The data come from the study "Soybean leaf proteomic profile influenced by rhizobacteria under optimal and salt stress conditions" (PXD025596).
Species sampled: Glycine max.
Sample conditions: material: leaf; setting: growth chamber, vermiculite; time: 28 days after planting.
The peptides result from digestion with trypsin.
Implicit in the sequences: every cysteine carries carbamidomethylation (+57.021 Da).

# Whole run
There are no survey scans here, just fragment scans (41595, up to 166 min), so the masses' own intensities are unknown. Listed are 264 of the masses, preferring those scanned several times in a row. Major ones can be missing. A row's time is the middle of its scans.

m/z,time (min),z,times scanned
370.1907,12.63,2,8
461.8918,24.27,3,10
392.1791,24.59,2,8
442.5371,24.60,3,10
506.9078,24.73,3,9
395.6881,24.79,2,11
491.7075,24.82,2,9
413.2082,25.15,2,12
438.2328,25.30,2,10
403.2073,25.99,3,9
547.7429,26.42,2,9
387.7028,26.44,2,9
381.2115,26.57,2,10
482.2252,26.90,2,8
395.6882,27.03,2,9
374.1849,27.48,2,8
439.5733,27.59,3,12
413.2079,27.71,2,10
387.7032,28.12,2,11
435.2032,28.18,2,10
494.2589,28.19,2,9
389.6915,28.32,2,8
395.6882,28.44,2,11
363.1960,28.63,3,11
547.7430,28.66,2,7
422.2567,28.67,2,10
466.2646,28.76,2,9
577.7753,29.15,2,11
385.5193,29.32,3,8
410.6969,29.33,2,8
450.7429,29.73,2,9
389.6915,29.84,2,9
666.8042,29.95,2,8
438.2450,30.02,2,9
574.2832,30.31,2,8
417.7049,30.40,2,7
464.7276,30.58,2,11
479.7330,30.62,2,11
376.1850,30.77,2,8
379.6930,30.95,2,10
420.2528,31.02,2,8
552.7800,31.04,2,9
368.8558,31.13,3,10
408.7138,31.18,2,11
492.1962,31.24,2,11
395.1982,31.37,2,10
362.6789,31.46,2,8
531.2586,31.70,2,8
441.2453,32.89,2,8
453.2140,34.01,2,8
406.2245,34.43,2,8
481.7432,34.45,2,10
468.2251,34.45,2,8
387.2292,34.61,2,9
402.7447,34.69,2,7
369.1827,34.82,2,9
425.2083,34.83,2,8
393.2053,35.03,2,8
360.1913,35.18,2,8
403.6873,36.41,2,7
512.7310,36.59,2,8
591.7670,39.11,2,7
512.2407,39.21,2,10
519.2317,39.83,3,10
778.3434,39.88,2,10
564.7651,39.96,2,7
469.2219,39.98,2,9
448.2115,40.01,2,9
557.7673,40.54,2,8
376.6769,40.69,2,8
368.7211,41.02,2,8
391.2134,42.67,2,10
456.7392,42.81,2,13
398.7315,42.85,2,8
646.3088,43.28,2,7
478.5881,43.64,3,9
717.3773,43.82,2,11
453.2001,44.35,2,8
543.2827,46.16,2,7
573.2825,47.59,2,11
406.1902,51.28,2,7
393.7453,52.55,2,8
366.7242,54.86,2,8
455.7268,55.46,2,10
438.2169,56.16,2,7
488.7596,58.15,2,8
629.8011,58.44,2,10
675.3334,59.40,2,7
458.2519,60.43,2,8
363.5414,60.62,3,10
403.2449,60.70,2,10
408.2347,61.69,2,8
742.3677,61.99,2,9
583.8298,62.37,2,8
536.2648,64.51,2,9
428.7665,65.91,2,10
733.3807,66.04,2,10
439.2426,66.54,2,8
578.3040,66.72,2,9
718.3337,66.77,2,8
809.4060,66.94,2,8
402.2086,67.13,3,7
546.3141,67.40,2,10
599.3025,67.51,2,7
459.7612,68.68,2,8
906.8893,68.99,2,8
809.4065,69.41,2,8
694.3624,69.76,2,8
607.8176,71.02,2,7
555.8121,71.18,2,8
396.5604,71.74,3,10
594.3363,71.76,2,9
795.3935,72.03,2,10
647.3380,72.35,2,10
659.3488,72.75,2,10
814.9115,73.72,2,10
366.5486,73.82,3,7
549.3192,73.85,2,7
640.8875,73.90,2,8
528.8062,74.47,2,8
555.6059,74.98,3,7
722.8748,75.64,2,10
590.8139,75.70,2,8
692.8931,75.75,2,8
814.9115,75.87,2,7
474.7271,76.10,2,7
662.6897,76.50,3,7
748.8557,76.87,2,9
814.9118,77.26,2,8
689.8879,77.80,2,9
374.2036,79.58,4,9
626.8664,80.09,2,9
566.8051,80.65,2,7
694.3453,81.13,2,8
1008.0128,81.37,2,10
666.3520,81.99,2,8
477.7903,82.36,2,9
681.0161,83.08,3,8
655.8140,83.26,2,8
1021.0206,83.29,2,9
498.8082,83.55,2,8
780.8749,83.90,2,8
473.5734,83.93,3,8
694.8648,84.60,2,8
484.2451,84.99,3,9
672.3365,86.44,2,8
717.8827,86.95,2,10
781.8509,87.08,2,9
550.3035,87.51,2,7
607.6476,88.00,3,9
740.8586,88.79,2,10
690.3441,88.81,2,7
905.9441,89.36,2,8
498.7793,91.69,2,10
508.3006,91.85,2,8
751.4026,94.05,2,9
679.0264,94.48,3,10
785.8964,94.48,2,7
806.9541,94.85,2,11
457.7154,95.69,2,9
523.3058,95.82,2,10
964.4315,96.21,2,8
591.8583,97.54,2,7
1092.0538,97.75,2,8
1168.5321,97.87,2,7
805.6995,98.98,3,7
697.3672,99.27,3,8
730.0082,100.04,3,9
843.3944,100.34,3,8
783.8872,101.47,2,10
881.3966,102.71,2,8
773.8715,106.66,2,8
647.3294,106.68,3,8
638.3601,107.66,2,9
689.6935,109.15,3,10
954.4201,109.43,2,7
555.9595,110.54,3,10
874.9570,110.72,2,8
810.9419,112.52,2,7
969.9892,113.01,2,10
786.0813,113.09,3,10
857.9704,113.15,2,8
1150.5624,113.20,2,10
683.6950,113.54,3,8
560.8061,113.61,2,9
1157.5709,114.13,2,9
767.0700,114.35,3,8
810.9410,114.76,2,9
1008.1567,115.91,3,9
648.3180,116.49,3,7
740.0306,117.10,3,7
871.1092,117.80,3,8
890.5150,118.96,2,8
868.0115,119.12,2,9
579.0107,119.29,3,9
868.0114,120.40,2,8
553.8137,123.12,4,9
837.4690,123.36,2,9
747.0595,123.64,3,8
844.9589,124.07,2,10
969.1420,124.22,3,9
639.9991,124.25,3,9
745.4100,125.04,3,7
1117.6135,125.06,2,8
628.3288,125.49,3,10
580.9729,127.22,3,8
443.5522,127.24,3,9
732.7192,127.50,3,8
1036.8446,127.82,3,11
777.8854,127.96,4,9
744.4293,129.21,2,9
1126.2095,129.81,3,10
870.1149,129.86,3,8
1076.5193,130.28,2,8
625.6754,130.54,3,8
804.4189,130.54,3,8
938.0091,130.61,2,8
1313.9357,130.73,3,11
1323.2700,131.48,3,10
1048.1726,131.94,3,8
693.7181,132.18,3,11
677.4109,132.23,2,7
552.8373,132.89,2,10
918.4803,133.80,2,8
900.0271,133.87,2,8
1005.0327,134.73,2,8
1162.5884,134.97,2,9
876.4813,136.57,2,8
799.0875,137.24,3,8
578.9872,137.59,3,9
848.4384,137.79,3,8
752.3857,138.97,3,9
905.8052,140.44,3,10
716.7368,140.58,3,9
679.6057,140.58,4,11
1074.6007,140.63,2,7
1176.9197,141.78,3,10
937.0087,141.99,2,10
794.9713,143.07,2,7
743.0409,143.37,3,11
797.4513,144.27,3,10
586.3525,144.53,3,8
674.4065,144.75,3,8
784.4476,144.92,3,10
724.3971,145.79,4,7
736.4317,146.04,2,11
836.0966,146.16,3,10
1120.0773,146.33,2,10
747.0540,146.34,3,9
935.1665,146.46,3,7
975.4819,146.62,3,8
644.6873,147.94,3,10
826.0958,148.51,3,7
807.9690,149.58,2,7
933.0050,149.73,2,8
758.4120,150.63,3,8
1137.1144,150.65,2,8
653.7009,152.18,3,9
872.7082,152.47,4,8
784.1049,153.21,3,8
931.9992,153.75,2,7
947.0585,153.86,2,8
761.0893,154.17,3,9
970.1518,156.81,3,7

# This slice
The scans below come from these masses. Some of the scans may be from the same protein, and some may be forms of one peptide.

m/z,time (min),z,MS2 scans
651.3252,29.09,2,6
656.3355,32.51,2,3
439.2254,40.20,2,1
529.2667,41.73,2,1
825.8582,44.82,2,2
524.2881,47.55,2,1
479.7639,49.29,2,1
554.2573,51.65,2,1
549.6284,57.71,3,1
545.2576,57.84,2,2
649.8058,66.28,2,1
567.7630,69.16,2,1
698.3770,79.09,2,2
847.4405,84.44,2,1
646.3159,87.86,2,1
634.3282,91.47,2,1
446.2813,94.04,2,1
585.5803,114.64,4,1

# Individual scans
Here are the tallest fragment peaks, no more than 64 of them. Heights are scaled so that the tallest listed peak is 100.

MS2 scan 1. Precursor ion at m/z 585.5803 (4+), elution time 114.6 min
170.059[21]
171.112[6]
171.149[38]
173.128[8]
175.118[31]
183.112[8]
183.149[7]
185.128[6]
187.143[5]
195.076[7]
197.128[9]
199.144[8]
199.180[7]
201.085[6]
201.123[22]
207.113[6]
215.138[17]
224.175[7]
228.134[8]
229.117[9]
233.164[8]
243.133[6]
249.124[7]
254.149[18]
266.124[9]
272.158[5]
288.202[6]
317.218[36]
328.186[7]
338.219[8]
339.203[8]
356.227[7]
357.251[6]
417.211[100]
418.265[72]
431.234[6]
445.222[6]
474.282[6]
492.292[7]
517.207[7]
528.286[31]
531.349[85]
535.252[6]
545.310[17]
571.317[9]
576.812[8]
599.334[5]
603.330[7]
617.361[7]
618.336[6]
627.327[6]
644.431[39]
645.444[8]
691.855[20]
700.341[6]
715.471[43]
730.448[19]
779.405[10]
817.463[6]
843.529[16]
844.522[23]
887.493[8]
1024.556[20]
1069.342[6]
Interpreted peaks: {"317.218": "y3", "418.265": "y4", "531.349": "y5", "644.431": "y6", "715.471": "y7", "844.522": "y8", "356.227": "b3", "887.493": "b8", "1024.556": "b9", "576.812": "b10^2", "627.327": "b11^2", "691.855": "b12^2", "201.123": "y4-NH3^2", "224.175": "b2-H2O", "338.219": "b3-H2O", "339.203": "b3-NH3", "618.336": "b11-H2O^2", "171.112": "int. AV", "185.128": "int. AI", "187.143": "int. LT-CO", "197.128": "int. LT-H2O", "201.085": "int. EA", "215.138": "int. LT", "228.134": "int. LN", "243.133": "int. EL", "254.149": "int. LTG-H2O", "266.124": "int. HQ", "272.158": "int. LTG"}
Top candidate: KLNPTYAVHQTELEAILTGLK, probability 99%

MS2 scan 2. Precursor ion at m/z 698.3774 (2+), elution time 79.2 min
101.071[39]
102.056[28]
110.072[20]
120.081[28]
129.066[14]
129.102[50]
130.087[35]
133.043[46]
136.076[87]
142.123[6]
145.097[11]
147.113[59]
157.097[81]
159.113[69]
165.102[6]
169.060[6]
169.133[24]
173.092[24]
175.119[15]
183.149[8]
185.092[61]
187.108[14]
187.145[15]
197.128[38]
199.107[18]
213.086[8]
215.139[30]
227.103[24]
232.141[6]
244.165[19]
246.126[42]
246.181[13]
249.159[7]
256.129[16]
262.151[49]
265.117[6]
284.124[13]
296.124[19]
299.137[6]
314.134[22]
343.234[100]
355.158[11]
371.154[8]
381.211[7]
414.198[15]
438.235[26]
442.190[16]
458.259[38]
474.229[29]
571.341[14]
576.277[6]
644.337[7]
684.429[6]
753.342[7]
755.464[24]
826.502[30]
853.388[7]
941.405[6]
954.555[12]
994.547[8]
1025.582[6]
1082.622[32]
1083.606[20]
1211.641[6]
Interpreted peaks: {"147.113": "y1", "246.181": "y2", "343.234": "y3", "458.259": "y4", "571.341": "y5", "684.429": "y6", "755.464": "y7", "826.502": "y8", "954.555": "y9", "1025.582": "y10", "1082.622": "y11", "1211.641": "y12", "185.092": "b2", "314.134": "b3", "371.154": "b4", "442.190": "b5", "129.102": "y1-H2O", "130.087": "y1-NH3", "296.124": "b3-H2O", "157.097": "a2", "414.198": "a5", "284.124": "int. PEG", "355.158": "int. PEGA", "101.071": "imm(Q)", "102.056": "imm(E)"}
Top candidate: SPEGAQAALIDPVK, probability 99%

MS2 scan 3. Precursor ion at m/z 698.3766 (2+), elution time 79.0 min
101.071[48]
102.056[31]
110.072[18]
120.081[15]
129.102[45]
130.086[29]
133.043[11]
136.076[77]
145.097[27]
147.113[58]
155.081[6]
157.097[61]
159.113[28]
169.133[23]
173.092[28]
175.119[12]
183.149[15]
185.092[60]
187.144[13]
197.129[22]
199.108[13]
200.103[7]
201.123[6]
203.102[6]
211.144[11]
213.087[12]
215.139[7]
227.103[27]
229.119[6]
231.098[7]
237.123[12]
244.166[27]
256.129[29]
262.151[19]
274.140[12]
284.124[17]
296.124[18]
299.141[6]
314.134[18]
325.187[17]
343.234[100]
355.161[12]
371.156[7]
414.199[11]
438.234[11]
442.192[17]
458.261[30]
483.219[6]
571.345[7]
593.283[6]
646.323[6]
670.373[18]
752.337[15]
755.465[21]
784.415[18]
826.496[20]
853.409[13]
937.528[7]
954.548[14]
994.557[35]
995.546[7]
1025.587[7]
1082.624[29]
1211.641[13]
The same precursor as scan 2 and at about the same time. Shared peaks include that scan's y3, y4, y5, y7, y8, y9, y10 and y11.
Interpreted peaks: {"147.113": "y1", "343.234": "y3", "458.261": "y4", "571.345": "y5", "755.465": "y7", "826.496": "y8", "954.548": "y9", "1025.587": "y10", "1082.624": "y11", "185.092": "b2", "314.134": "b3", "371.156": "b4", "442.192": "b5", "129.102": "y1-H2O", "130.086": "y1-NH3", "937.528": "y9-NH3", "296.124": "b3-H2O", "157.097": "a2", "414.199": "a5", "284.124": "int. PEG", "355.161": "int. PEGA", "483.219": "int. PEGAQ", "101.071": "imm(Q)", "102.056": "imm(E)"}
Top candidate: SPEGAQAALIDPVK, probability 99%

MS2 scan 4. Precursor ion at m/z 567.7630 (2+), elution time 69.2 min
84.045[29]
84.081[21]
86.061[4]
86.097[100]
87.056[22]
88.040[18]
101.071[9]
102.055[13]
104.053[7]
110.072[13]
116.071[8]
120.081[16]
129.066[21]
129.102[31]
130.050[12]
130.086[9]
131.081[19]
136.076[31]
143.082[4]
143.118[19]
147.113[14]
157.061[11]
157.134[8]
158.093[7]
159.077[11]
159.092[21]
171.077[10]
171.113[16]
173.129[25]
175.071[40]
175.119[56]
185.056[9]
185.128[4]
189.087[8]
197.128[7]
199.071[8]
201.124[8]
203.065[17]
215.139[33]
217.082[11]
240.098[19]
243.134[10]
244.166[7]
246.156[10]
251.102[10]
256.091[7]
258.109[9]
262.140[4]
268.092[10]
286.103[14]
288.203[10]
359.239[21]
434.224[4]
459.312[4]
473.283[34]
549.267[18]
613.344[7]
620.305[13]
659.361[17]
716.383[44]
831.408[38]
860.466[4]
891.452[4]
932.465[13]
Interpreted peaks: {"175.119": "y1", "288.203": "y2", "359.239": "y3", "473.283": "y4", "659.361": "y5", "716.383": "y6", "831.408": "y7", "932.465": "y8", "203.065": "b2", "158.093": "y1-NH3", "185.056": "b2-H2O", "286.103": "b3-H2O", "88.040": "a1", "175.071": "a2", "157.134": "int. AI-CO", "171.077": "int. ST-H2O", "185.128": "int. AI", "189.087": "int. ST", "199.071": "int. TD-H2O", "217.082": "int. TD", "86.097": "imm(L/I)", "87.056": "imm(N)", "159.092": "imm(W)"}
Top candidate: DSTDGWNAIR, probability 99%

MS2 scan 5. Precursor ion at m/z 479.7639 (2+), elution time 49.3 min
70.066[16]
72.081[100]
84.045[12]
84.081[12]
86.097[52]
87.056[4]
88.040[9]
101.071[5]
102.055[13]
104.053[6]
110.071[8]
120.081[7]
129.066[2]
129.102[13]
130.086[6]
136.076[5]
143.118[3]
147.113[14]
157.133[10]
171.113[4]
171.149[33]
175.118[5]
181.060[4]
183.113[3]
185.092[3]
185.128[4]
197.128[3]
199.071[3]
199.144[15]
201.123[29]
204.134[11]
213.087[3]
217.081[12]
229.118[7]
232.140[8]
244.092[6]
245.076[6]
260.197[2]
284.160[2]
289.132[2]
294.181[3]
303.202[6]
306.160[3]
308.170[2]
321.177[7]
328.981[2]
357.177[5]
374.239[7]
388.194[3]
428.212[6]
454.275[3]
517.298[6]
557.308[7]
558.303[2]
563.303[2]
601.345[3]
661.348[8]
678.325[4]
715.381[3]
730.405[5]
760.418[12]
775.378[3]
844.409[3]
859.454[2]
Interpreted peaks: {"147.113": "y1", "204.134": "y2", "303.202": "y3", "374.239": "y4", "730.405": "y7", "859.454": "y8", "229.118": "b2", "129.102": "y1-H2O", "130.086": "y1-NH3", "201.123": "a2", "143.118": "int. AV-CO", "171.113": "int. AV", "217.081": "int. ED-CO", "244.092": "int. DQ", "245.076": "int. ED", "357.177": "int. DQI", "428.212": "int. DQIA", "72.081": "imm(V)", "84.045": "imm(E-H2O)", "84.081": "imm(K-NH3)", "86.097": "imm(L/I)", "88.040": "imm(D)", "101.071": "imm(Q)", "102.055": "imm(E)"}
Top candidate: VEDQIAVGK, probability 99%
Another precursor seems to contribute: LAPDEISSK [z=2] - b2 185.128, y3 321.177, y5 563.303, y6 678.325, y7 775.378

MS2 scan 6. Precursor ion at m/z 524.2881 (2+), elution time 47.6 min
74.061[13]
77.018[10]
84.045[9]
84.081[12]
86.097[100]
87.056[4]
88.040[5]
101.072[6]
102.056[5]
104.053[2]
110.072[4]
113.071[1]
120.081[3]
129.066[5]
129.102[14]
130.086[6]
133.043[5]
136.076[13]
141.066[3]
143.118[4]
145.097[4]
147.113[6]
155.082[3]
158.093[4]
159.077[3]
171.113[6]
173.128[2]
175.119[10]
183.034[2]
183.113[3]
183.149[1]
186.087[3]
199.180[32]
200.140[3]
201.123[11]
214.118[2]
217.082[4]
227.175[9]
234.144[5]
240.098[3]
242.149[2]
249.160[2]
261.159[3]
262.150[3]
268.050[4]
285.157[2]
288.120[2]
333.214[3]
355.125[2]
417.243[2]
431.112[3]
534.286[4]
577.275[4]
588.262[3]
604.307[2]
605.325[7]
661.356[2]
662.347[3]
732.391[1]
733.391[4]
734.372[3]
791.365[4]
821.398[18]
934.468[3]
Interpreted peaks: {"147.113": "y1", "234.144": "y2", "333.214": "y3", "534.286": "y5", "605.325": "y6", "734.372": "y7", "821.398": "y8", "227.175": "b2", "129.102": "y1-H2O", "130.086": "y1-NH3", "199.180": "a2", "141.066": "int. AS-H2O", "159.077": "int. AS", "173.128": "int. LS-CO", "183.113": "int. LS-H2O", "201.123": "int. LS", "214.118": "int. NV", "217.082": "int. SE", "288.120": "int. SEA", "84.045": "imm(E-H2O)", "84.081": "imm(K-NH3)", "86.097": "imm(L/I)", "87.056": "imm(N)", "102.056": "imm(E)"}
Top candidate: ILSEASNVSK, probability 99%

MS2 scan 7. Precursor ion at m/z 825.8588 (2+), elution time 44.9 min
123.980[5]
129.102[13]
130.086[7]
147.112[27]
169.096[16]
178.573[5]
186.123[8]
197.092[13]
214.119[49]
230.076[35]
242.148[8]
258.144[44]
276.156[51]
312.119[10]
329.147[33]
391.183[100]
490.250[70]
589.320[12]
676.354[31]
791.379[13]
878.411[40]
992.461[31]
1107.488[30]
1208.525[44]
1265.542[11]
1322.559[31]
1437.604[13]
Interpreted peaks: {"147.112": "y1", "276.156": "y2", "391.183": "y3", "490.250": "y4", "589.320": "y5", "676.354": "y6", "791.379": "y7", "878.411": "y8", "992.461": "y9", "1107.488": "y10", "1208.525": "y11", "1265.542": "y12", "1322.559": "y13", "1437.604": "y14", "214.119": "b2", "329.147": "b3", "129.102": "y1-H2O", "130.086": "y1-NH3", "258.144": "y2-H2O", "197.092": "b2-NH3", "312.119": "b3-NH3", "186.123": "a2", "230.076": "int. ND"}
Top candidate: VNDGGTDNSDSVVDEK, probability 99%

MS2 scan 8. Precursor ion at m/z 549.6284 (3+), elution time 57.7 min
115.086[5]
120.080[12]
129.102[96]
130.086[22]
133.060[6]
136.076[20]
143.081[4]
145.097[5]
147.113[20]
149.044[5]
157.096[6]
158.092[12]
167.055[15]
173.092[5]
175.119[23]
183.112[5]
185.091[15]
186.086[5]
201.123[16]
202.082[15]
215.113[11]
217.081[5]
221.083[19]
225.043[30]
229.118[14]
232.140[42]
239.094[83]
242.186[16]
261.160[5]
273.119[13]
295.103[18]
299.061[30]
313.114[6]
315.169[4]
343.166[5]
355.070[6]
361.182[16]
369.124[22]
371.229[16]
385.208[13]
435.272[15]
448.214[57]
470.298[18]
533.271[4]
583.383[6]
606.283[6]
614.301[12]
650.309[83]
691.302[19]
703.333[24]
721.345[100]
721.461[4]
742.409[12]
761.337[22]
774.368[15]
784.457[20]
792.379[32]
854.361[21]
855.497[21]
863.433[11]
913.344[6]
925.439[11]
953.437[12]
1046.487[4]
Interpreted peaks: {"175.119": "y1", "232.140": "y2", "361.182": "y3", "448.214": "y4", "650.309": "y6", "721.345": "y7", "792.379": "y8", "863.433": "y9", "242.186": "b2", "371.229": "b3", "470.298": "b4", "583.383": "b5", "784.457": "b7", "855.497": "b8", "158.092": "y1-NH3", "215.113": "y2-NH3", "343.166": "y3-H2O", "703.333": "y7-H2O", "774.368": "y8-H2O", "1046.487": "y11-H2O", "115.086": "int. AA-CO", "143.081": "int. AA", "145.097": "int. AT-CO", "173.092": "int. AT", "183.112": "int. IS-H2O", "186.086": "int. NA", "201.123": "int. IS", "202.082": "int. SN", "217.081": "int. SE", "229.118": "int. EV", "273.119": "int. SNA", "315.169": "int. ISN"}
Top candidate: LKEVISNAAATTSEGR, probability 99%

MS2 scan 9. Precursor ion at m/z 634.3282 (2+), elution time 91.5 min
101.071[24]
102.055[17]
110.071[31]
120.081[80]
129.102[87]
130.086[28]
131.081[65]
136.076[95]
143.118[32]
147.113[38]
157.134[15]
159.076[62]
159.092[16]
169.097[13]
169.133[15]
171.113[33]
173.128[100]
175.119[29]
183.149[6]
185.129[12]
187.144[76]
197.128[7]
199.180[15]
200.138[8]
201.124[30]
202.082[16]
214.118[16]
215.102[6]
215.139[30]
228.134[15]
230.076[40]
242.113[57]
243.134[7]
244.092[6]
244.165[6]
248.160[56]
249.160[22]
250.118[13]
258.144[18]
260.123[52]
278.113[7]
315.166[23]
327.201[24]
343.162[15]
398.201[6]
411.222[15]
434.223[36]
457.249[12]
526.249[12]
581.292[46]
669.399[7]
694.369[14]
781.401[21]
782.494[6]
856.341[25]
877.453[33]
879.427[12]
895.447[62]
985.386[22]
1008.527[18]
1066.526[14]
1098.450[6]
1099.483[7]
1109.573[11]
Interpreted peaks: {"147.113": "y1", "248.160": "y2", "434.223": "y4", "581.292": "y5", "694.369": "y6", "781.401": "y7", "895.447": "y8", "1008.527": "y9", "1109.573": "y10", "159.076": "b2", "260.123": "b3", "129.102": "y1-H2O", "130.086": "y1-NH3", "242.113": "b3-H2O", "131.081": "a2", "315.166": "int. INS", "102.055": "imm(E)", "120.081": "imm(F)"}
Top candidate: SATINSIFGETK, probability 99%

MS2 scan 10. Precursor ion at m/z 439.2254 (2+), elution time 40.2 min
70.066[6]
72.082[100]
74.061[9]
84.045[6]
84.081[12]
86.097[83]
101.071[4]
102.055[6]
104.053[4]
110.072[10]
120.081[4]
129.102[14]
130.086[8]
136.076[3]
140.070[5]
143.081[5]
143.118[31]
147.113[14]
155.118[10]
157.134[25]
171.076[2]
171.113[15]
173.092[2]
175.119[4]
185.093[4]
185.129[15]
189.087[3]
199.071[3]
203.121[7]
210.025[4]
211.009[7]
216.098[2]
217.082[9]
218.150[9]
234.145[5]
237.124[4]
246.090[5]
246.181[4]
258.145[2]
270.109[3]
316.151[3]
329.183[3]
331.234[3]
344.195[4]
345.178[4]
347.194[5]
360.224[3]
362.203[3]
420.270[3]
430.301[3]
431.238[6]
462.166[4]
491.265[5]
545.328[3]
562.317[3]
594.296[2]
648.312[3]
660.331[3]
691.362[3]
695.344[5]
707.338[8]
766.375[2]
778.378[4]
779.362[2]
Interpreted peaks: {"147.113": "y1", "246.181": "y2", "360.224": "y3", "491.265": "y4", "707.338": "y6", "778.378": "y7", "171.113": "b2", "258.145": "b3", "129.102": "y1-H2O", "130.086": "y1-NH3", "143.118": "a2", "462.166": "int. SEMN", "72.082": "imm(V)", "84.045": "imm(E-H2O)", "84.081": "imm(K-NH3)", "102.055": "imm(E)", "104.053": "imm(M)"}
Top candidate: VASEMNVK, probability 99%

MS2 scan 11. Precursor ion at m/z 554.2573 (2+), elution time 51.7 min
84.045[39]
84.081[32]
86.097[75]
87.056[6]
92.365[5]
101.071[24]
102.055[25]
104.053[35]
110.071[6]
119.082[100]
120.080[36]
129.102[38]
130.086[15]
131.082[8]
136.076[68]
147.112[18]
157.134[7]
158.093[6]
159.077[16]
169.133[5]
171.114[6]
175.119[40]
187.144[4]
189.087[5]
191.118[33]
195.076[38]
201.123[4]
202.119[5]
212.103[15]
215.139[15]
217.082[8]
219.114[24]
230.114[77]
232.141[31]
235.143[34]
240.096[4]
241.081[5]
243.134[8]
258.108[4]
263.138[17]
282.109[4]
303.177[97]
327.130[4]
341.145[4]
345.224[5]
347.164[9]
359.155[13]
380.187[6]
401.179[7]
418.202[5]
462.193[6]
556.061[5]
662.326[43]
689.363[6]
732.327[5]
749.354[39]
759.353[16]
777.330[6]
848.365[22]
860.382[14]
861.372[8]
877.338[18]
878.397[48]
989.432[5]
Interpreted peaks: {"175.119": "y1", "303.177": "y2", "418.202": "y3", "662.326": "y5", "749.354": "y6", "878.397": "y7", "230.114": "b2", "359.155": "b3", "158.093": "y1-NH3", "401.179": "y3-NH3", "732.327": "y6-NH3", "860.382": "y7-H2O", "861.372": "y7-NH3", "989.432": "y8-NH3", "212.103": "b2-H2O", "341.145": "b3-H2O", "202.119": "a2", "84.045": "imm(E-H2O)", "101.071": "imm(Q)", "102.055": "imm(E)", "120.080": "imm(F)"}
Top candidate: TQESPFDQR, probability 99%

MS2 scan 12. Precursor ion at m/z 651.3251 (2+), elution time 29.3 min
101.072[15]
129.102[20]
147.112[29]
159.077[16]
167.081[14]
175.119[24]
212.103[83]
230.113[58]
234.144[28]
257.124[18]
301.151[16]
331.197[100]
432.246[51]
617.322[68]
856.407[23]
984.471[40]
Interpreted peaks: {"147.112": "y1", "234.144": "y2", "331.197": "y3", "432.246": "y4", "617.322": "y6", "159.077": "b2", "230.113": "b3", "301.151": "b4", "129.102": "y1-H2O", "856.407": "y8-NH3", "984.471": "y9-NH3", "212.103": "b3-H2O", "257.124": "int. QQ", "101.072": "imm(Q)"}
Top candidate: ASAAQQQGQTPSK, probability 99%

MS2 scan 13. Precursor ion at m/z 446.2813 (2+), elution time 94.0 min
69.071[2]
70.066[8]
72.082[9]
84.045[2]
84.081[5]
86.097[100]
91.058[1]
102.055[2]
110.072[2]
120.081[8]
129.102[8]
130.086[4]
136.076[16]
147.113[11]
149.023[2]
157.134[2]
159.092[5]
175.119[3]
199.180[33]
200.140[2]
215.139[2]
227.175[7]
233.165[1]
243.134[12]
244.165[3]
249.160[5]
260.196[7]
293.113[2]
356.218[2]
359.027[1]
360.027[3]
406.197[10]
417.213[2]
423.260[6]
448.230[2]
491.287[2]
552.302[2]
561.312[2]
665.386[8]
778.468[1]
Interpreted peaks: {"147.113": "y1", "260.196": "y2", "423.260": "y3", "552.302": "y4", "665.386": "y5", "778.468": "y6", "227.175": "b2", "129.102": "y1-H2O", "130.086": "y1-NH3", "199.180": "a2", "215.139": "int. LE-CO", "243.134": "int. LE", "293.113": "int. EY", "356.218": "int. LLE", "406.197": "int. LEY", "84.045": "imm(E-H2O)", "84.081": "imm(K-NH3)", "86.097": "imm(L/I)", "102.055": "imm(E)", "136.076": "imm(Y)"}
Top candidate: LLLEYIK, probability 25% / LILEYIK, probability 25% / LLIEYLK, probability 25% / LLLEYLK, probability 25%

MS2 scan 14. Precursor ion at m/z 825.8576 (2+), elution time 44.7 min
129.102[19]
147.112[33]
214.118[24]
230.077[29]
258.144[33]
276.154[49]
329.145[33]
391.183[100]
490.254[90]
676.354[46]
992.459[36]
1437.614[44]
The same precursor as scan 7 and at about the same time. The peaks in common include that scan's b3, y1, y2, y3, y4, y6, y9 and y14.
Interpreted peaks: {"147.112": "y1", "276.154": "y2", "391.183": "y3", "490.254": "y4", "676.354": "y6", "992.459": "y9", "1437.614": "y14", "214.118": "b2", "329.145": "b3", "129.102": "y1-H2O", "258.144": "y2-H2O", "230.077": "int. ND"}
Top candidate: VNDGGTDNSDSVVDEK, probability 99%

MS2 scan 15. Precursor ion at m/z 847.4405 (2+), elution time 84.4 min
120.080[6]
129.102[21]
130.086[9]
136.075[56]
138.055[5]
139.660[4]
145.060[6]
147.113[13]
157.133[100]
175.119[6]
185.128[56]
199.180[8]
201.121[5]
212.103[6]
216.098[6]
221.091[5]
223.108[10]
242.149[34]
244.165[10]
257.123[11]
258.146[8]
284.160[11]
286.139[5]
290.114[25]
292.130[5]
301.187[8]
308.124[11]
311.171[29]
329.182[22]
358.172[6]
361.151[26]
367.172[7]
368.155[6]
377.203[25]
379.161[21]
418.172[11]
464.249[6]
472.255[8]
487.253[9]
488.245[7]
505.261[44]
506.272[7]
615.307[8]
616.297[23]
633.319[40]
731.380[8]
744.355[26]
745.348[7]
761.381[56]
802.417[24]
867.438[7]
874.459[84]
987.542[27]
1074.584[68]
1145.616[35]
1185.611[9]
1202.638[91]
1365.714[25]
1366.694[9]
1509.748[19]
Interpreted peaks: {"147.113": "y1", "377.203": "y3", "505.261": "y4", "633.319": "y5", "761.381": "y6", "874.459": "y7", "987.542": "y8", "1074.584": "y9", "1145.616": "y10", "1202.638": "y11", "1509.748": "y14", "185.128": "b2", "242.149": "b3", "329.182": "b4", "129.102": "y1-H2O", "130.086": "y1-NH3", "258.146": "y2-H2O", "487.253": "y4-H2O", "615.307": "y5-H2O", "616.297": "y5-NH3", "744.355": "y6-NH3", "1185.611": "y11-NH3", "311.171": "b4-H2O", "802.417": "b9-H2O", "157.133": "a2", "301.187": "a4", "145.060": "int. GS", "216.098": "int. GAS", "221.091": "int. YG", "257.123": "int. QQ", "290.114": "int. GSY-H2O", "292.130": "int. YGA", "308.124": "int. GSY", "358.172": "int. QQT", "379.161": "int. SYGA", "136.075": "imm(Y)"}
Top candidate: AIGSYGASIIQQQTEK, probability 99%

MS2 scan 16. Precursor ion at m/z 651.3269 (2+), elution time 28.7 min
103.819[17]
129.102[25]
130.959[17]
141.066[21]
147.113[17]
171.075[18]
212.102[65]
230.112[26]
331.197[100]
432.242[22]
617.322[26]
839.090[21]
Same precursor as scan 12. The peaks in common include that scan's b3, y1, y3, y4 and y6.
Interpreted peaks: {"147.113": "y1", "331.197": "y3", "432.242": "y4", "617.322": "y6", "230.112": "b3", "129.102": "y1-H2O", "141.066": "b2-H2O", "212.102": "b3-H2O"}
Top candidate: ASAAQQQGQTPSK, probability 90%

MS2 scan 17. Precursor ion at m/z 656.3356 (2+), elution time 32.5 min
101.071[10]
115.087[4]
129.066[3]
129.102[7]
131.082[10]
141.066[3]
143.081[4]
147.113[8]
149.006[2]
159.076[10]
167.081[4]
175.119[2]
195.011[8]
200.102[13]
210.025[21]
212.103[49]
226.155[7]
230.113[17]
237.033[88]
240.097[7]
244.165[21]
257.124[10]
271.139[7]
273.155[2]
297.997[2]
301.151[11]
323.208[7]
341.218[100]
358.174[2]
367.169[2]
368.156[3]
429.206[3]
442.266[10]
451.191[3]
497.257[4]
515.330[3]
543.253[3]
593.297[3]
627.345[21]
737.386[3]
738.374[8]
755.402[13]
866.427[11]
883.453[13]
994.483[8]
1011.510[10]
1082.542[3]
Interpreted peaks: {"147.113": "y1", "244.165": "y2", "341.218": "y3", "442.266": "y4", "627.345": "y6", "755.402": "y7", "883.453": "y8", "1011.510": "y9", "159.076": "b2", "230.113": "b3", "301.151": "b4", "429.206": "b5", "129.102": "y1-H2O", "226.155": "y2-H2O", "323.208": "y3-H2O", "737.386": "y7-H2O", "738.374": "y7-NH3", "866.427": "y8-NH3", "994.483": "y9-NH3", "497.257": "y9-H2O^2", "141.066": "b2-H2O", "212.103": "b3-H2O", "131.082": "a2", "273.155": "a4", "115.087": "int. AA-CO", "143.081": "int. AA", "200.102": "int. AQ", "257.124": "int. QQ", "271.139": "int. AAQ", "358.174": "int. SAAQ", "101.071": "imm(Q)"}
Top candidate: ASAAQQQGQTPPK, probability 99%

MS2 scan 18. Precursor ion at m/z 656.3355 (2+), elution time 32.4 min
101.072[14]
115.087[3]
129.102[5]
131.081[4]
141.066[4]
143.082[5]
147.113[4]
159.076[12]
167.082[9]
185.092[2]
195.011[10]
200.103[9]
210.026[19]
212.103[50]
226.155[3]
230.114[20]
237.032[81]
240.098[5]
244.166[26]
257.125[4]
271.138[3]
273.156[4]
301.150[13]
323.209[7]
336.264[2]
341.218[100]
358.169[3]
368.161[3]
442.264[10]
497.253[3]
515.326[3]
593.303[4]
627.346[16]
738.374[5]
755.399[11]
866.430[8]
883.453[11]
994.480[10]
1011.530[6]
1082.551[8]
Same precursor as scan 17 and at about the same time. Recurring here: that scan's y1, y2, y3, y4, y6, y7, y8 and y9.
Interpreted peaks: {"147.113": "y1", "244.166": "y2", "341.218": "y3", "442.264": "y4", "627.346": "y6", "755.399": "y7", "883.453": "y8", "1011.530": "y9", "1082.551": "y10", "159.076": "b2", "230.114": "b3", "301.150": "b4", "129.102": "y1-H2O", "226.155": "y2-H2O", "323.209": "y3-H2O", "738.374": "y7-NH3", "866.430": "y8-NH3", "497.253": "y9-H2O^2", "141.066": "b2-H2O", "212.103": "b3-H2O", "131.081": "a2", "273.156": "a4", "115.087": "int. AA-CO", "143.082": "int. AA", "200.103": "int. AQ", "257.125": "int. QQ", "271.138": "int. AAQ", "358.169": "int. SAAQ", "101.072": "imm(Q)"}
Top candidate: ASAAQQQGQTPPK, probability 99%

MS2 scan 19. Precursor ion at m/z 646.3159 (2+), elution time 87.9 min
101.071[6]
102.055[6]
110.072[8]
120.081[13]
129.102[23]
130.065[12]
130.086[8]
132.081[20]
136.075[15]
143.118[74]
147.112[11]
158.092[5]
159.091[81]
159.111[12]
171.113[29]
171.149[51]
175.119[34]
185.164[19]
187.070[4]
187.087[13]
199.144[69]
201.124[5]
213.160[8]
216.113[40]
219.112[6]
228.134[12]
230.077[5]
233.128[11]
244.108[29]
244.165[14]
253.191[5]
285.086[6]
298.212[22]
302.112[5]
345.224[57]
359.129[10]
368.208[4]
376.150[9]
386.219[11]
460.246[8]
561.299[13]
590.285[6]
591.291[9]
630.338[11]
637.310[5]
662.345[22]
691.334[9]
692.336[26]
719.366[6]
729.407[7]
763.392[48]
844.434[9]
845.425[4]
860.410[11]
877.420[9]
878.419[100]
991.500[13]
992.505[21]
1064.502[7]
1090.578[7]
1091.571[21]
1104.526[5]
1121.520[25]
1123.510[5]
Interpreted peaks: {"175.119": "y1", "345.224": "y3", "460.246": "y4", "561.299": "y5", "662.345": "y6", "763.392": "y7", "878.419": "y8", "1064.502": "y9", "1121.520": "y10", "171.113": "b2", "228.134": "b3", "158.092": "y1-NH3", "860.410": "y8-H2O", "143.118": "a2", "637.310": "p-H2O^2", "216.113": "int. GW-CO", "244.108": "int. GW", "302.112": "int. WD", "159.091": "imm(W)"}
Top candidate: GLGWDTTTDGLR, probability 99%

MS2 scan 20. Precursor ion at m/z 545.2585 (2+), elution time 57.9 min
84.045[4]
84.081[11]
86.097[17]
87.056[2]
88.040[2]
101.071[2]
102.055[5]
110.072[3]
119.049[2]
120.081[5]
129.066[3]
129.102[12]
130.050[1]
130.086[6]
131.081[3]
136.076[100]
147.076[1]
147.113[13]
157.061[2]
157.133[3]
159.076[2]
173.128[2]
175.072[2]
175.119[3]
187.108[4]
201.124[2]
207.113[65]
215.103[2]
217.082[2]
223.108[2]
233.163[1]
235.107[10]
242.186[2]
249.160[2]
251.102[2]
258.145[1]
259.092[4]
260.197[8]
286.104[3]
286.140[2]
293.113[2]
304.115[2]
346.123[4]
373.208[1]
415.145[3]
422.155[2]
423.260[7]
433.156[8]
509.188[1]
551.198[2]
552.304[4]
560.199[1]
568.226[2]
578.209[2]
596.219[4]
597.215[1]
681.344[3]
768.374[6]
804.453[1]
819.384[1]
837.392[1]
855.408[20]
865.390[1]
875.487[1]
Interpreted peaks: {"147.113": "y1", "260.197": "y2", "423.260": "y3", "552.304": "y4", "681.344": "y5", "768.374": "y6", "855.408": "y7", "235.107": "b2", "129.102": "y1-H2O", "130.086": "y1-NH3", "242.186": "y2-H2O", "837.392": "y7-H2O", "207.113": "a2", "147.076": "int. SS-CO", "157.061": "int. SS-H2O", "175.072": "int. SS", "217.082": "int. SE", "223.108": "int. YS-CO", "251.102": "int. YS", "259.092": "int. EE", "286.104": "int. SSE-H2O", "293.113": "int. EY", "304.115": "int. SSE", "346.123": "int. SEE", "422.155": "int. EEY", "433.156": "int. SSEE", "509.188": "int. SEEY", "84.045": "imm(E-H2O)", "84.081": "imm(K-NH3)", "86.097": "imm(L/I)", "102.055": "imm(E)", "136.076": "imm(Y)"}
Top candidate: AYSSEEYLK, probability 99%

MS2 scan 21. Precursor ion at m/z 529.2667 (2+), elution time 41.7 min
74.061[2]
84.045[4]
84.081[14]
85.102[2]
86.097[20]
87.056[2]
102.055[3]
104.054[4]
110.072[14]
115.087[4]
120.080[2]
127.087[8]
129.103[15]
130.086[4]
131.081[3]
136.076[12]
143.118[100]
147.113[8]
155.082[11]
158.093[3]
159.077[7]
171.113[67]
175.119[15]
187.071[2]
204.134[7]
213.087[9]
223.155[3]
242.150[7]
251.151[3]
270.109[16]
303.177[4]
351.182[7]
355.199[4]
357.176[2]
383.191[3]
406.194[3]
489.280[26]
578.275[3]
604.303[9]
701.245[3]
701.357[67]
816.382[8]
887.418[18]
Interpreted peaks: {"175.119": "y1", "303.177": "y2", "489.280": "y4", "604.303": "y5", "701.357": "y6", "351.182": "y6^2", "816.382": "y7", "887.418": "y8", "171.113": "b2", "242.150": "b3", "357.176": "b4", "158.093": "y1-NH3", "143.118": "a2", "159.077": "int. AD-CO", "187.071": "int. AD", "213.087": "int. DP", "383.191": "int. VADP", "84.045": "imm(Q-NH3)"}
Top candidate: AVADPDVSQR, probability 99%

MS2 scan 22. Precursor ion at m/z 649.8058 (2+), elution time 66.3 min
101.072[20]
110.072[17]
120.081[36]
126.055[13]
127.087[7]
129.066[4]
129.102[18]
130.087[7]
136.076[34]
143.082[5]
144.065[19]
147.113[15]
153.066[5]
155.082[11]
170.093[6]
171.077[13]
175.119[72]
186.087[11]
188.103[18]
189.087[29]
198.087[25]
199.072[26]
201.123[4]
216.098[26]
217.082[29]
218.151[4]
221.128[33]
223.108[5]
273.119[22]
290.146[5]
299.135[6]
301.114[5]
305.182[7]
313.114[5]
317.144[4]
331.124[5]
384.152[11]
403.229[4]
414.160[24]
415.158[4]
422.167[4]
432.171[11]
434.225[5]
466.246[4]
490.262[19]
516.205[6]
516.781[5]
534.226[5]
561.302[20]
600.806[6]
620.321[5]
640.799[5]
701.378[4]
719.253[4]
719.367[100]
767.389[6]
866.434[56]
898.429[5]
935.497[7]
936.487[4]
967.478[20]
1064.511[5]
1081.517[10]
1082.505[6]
Interpreted peaks: {"147.113": "y1", "218.151": "y2", "305.182": "y3", "434.225": "y4", "620.321": "y6", "767.389": "y7", "898.429": "y8", "216.098": "b2", "273.119": "b3", "129.102": "y1-H2O", "130.087": "y1-NH3", "201.123": "y2-NH3", "198.087": "b2-H2O", "199.072": "b2-NH3", "384.152": "b4-NH3", "101.072": "a1", "188.103": "a2", "640.799": "p-H2O^2", "120.081": "imm(F)"}
Top candidate: QSGQMFSVESAK, probability 99%
Another precursor seems to contribute: DTNTFASASLDR [z=2] - y1 175.119, b2 217.082, y2 290.146, b3 331.124, y3 403.229, b4 432.171, y4 490.262, y5 561.302, y7 719.367, y8 866.434, y9 967.478

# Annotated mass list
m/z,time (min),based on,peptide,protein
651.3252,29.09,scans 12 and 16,ASAAQQQGQTPSK,"Sec-independent protein translocase protein TATB, chloroplastic (C6TE98)"
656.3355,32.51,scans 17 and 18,ASAAQQQGQTPPK,"a variant or close relative of Sec-independent protein translocase protein TATB, chloroplastic (C6TE98)"
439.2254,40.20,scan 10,VASEMNVK,RNase H type-1 domain-containing protein (C6T2R5)
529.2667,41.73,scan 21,AVADPDVSQR,RRM domain-containing protein (K7KWT9)
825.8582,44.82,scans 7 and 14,VNDGGTDNSDSVVDEK,AIG1-type G domain-containing protein (K7KQN4)
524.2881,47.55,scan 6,ILSEASNVSK,AIG1-type G domain-containing protein (K7KQN4)
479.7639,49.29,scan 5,VEDQIAVGK,AIG1-type G domain-containing protein (K7KQN4)
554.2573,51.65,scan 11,TQESPFDQR,AIG1-type G domain-containing protein (K7KQN4)
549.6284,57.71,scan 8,LKEVISNAAATTSEGR,Methylthioribose-1-phosphate isomerase (A0A0R0IB61)
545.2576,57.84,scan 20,AYSSEEYLK,"Sec-independent protein translocase protein TATB, chloroplastic (C6TE98)"
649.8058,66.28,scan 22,QSGQMFSVESAK,AIG1-type G domain-containing protein (K7KQN4)
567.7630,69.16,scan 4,DSTDGWNAIR,Methylthioribose-1-phosphate isomerase (A0A0R0IB61)
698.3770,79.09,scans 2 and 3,SPEGAQAALIDPVK,RRM domain-containing protein (K7KWT9)
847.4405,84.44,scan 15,AIGSYGASIIQQQTEK,Methylthioribose-1-phosphate isomerase (A0A0R0IB61)
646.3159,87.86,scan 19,GLGWDTTTDGLR,RRM domain-containing protein (K7KWT9)
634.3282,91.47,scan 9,SATINSIFGETK,AIG1-type G domain-containing protein (K7KQN4)
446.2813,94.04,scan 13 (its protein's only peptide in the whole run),LLLEYIK (I or L uncertain),Uncharacterized protein (I1K728) (rests on one peptide)
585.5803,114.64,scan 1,KLNPTYAVHQTELEAILTGLK,RNase H type-1 domain-containing protein (C6T2R5)

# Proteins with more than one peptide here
- Scans 1 and 10: 2 peptides of RNase H type-1 domain-containing protein (C6T2R5). These scans cover residues 123-151 of its 247 residues.
- Scans 2, 3, 19 and 21: 3 peptides of RRM domain-containing protein (LOC100776220, K7KWT9). These scans cover residues 62-71, 77-88 and 213-226 of its 444 residues.
- Scans 4, 8 and 15: 3 peptides of Methylthioribose-1-phosphate isomerase (GLYMA_09G070700, A0A0R0IB61). These scans cover residues 42-51, 113-128 and 151-166 of its 374 residues.
- Scans 5, 6, 7, 9, 11, 14 and 22: 6 peptides of AIG1-type G domain-containing protein (LOC100777600, K7KQN4). These scans cover residues 181-196, 566-577, 608-619, 808-826 and 1109-1117 of its 1240 residues.
- Scans 12, 16, 17, 18 and 20: 3 peptides of Sec-independent protein translocase protein TATB, chloroplastic (LOC100781301, C6TE98) or of its close relatives.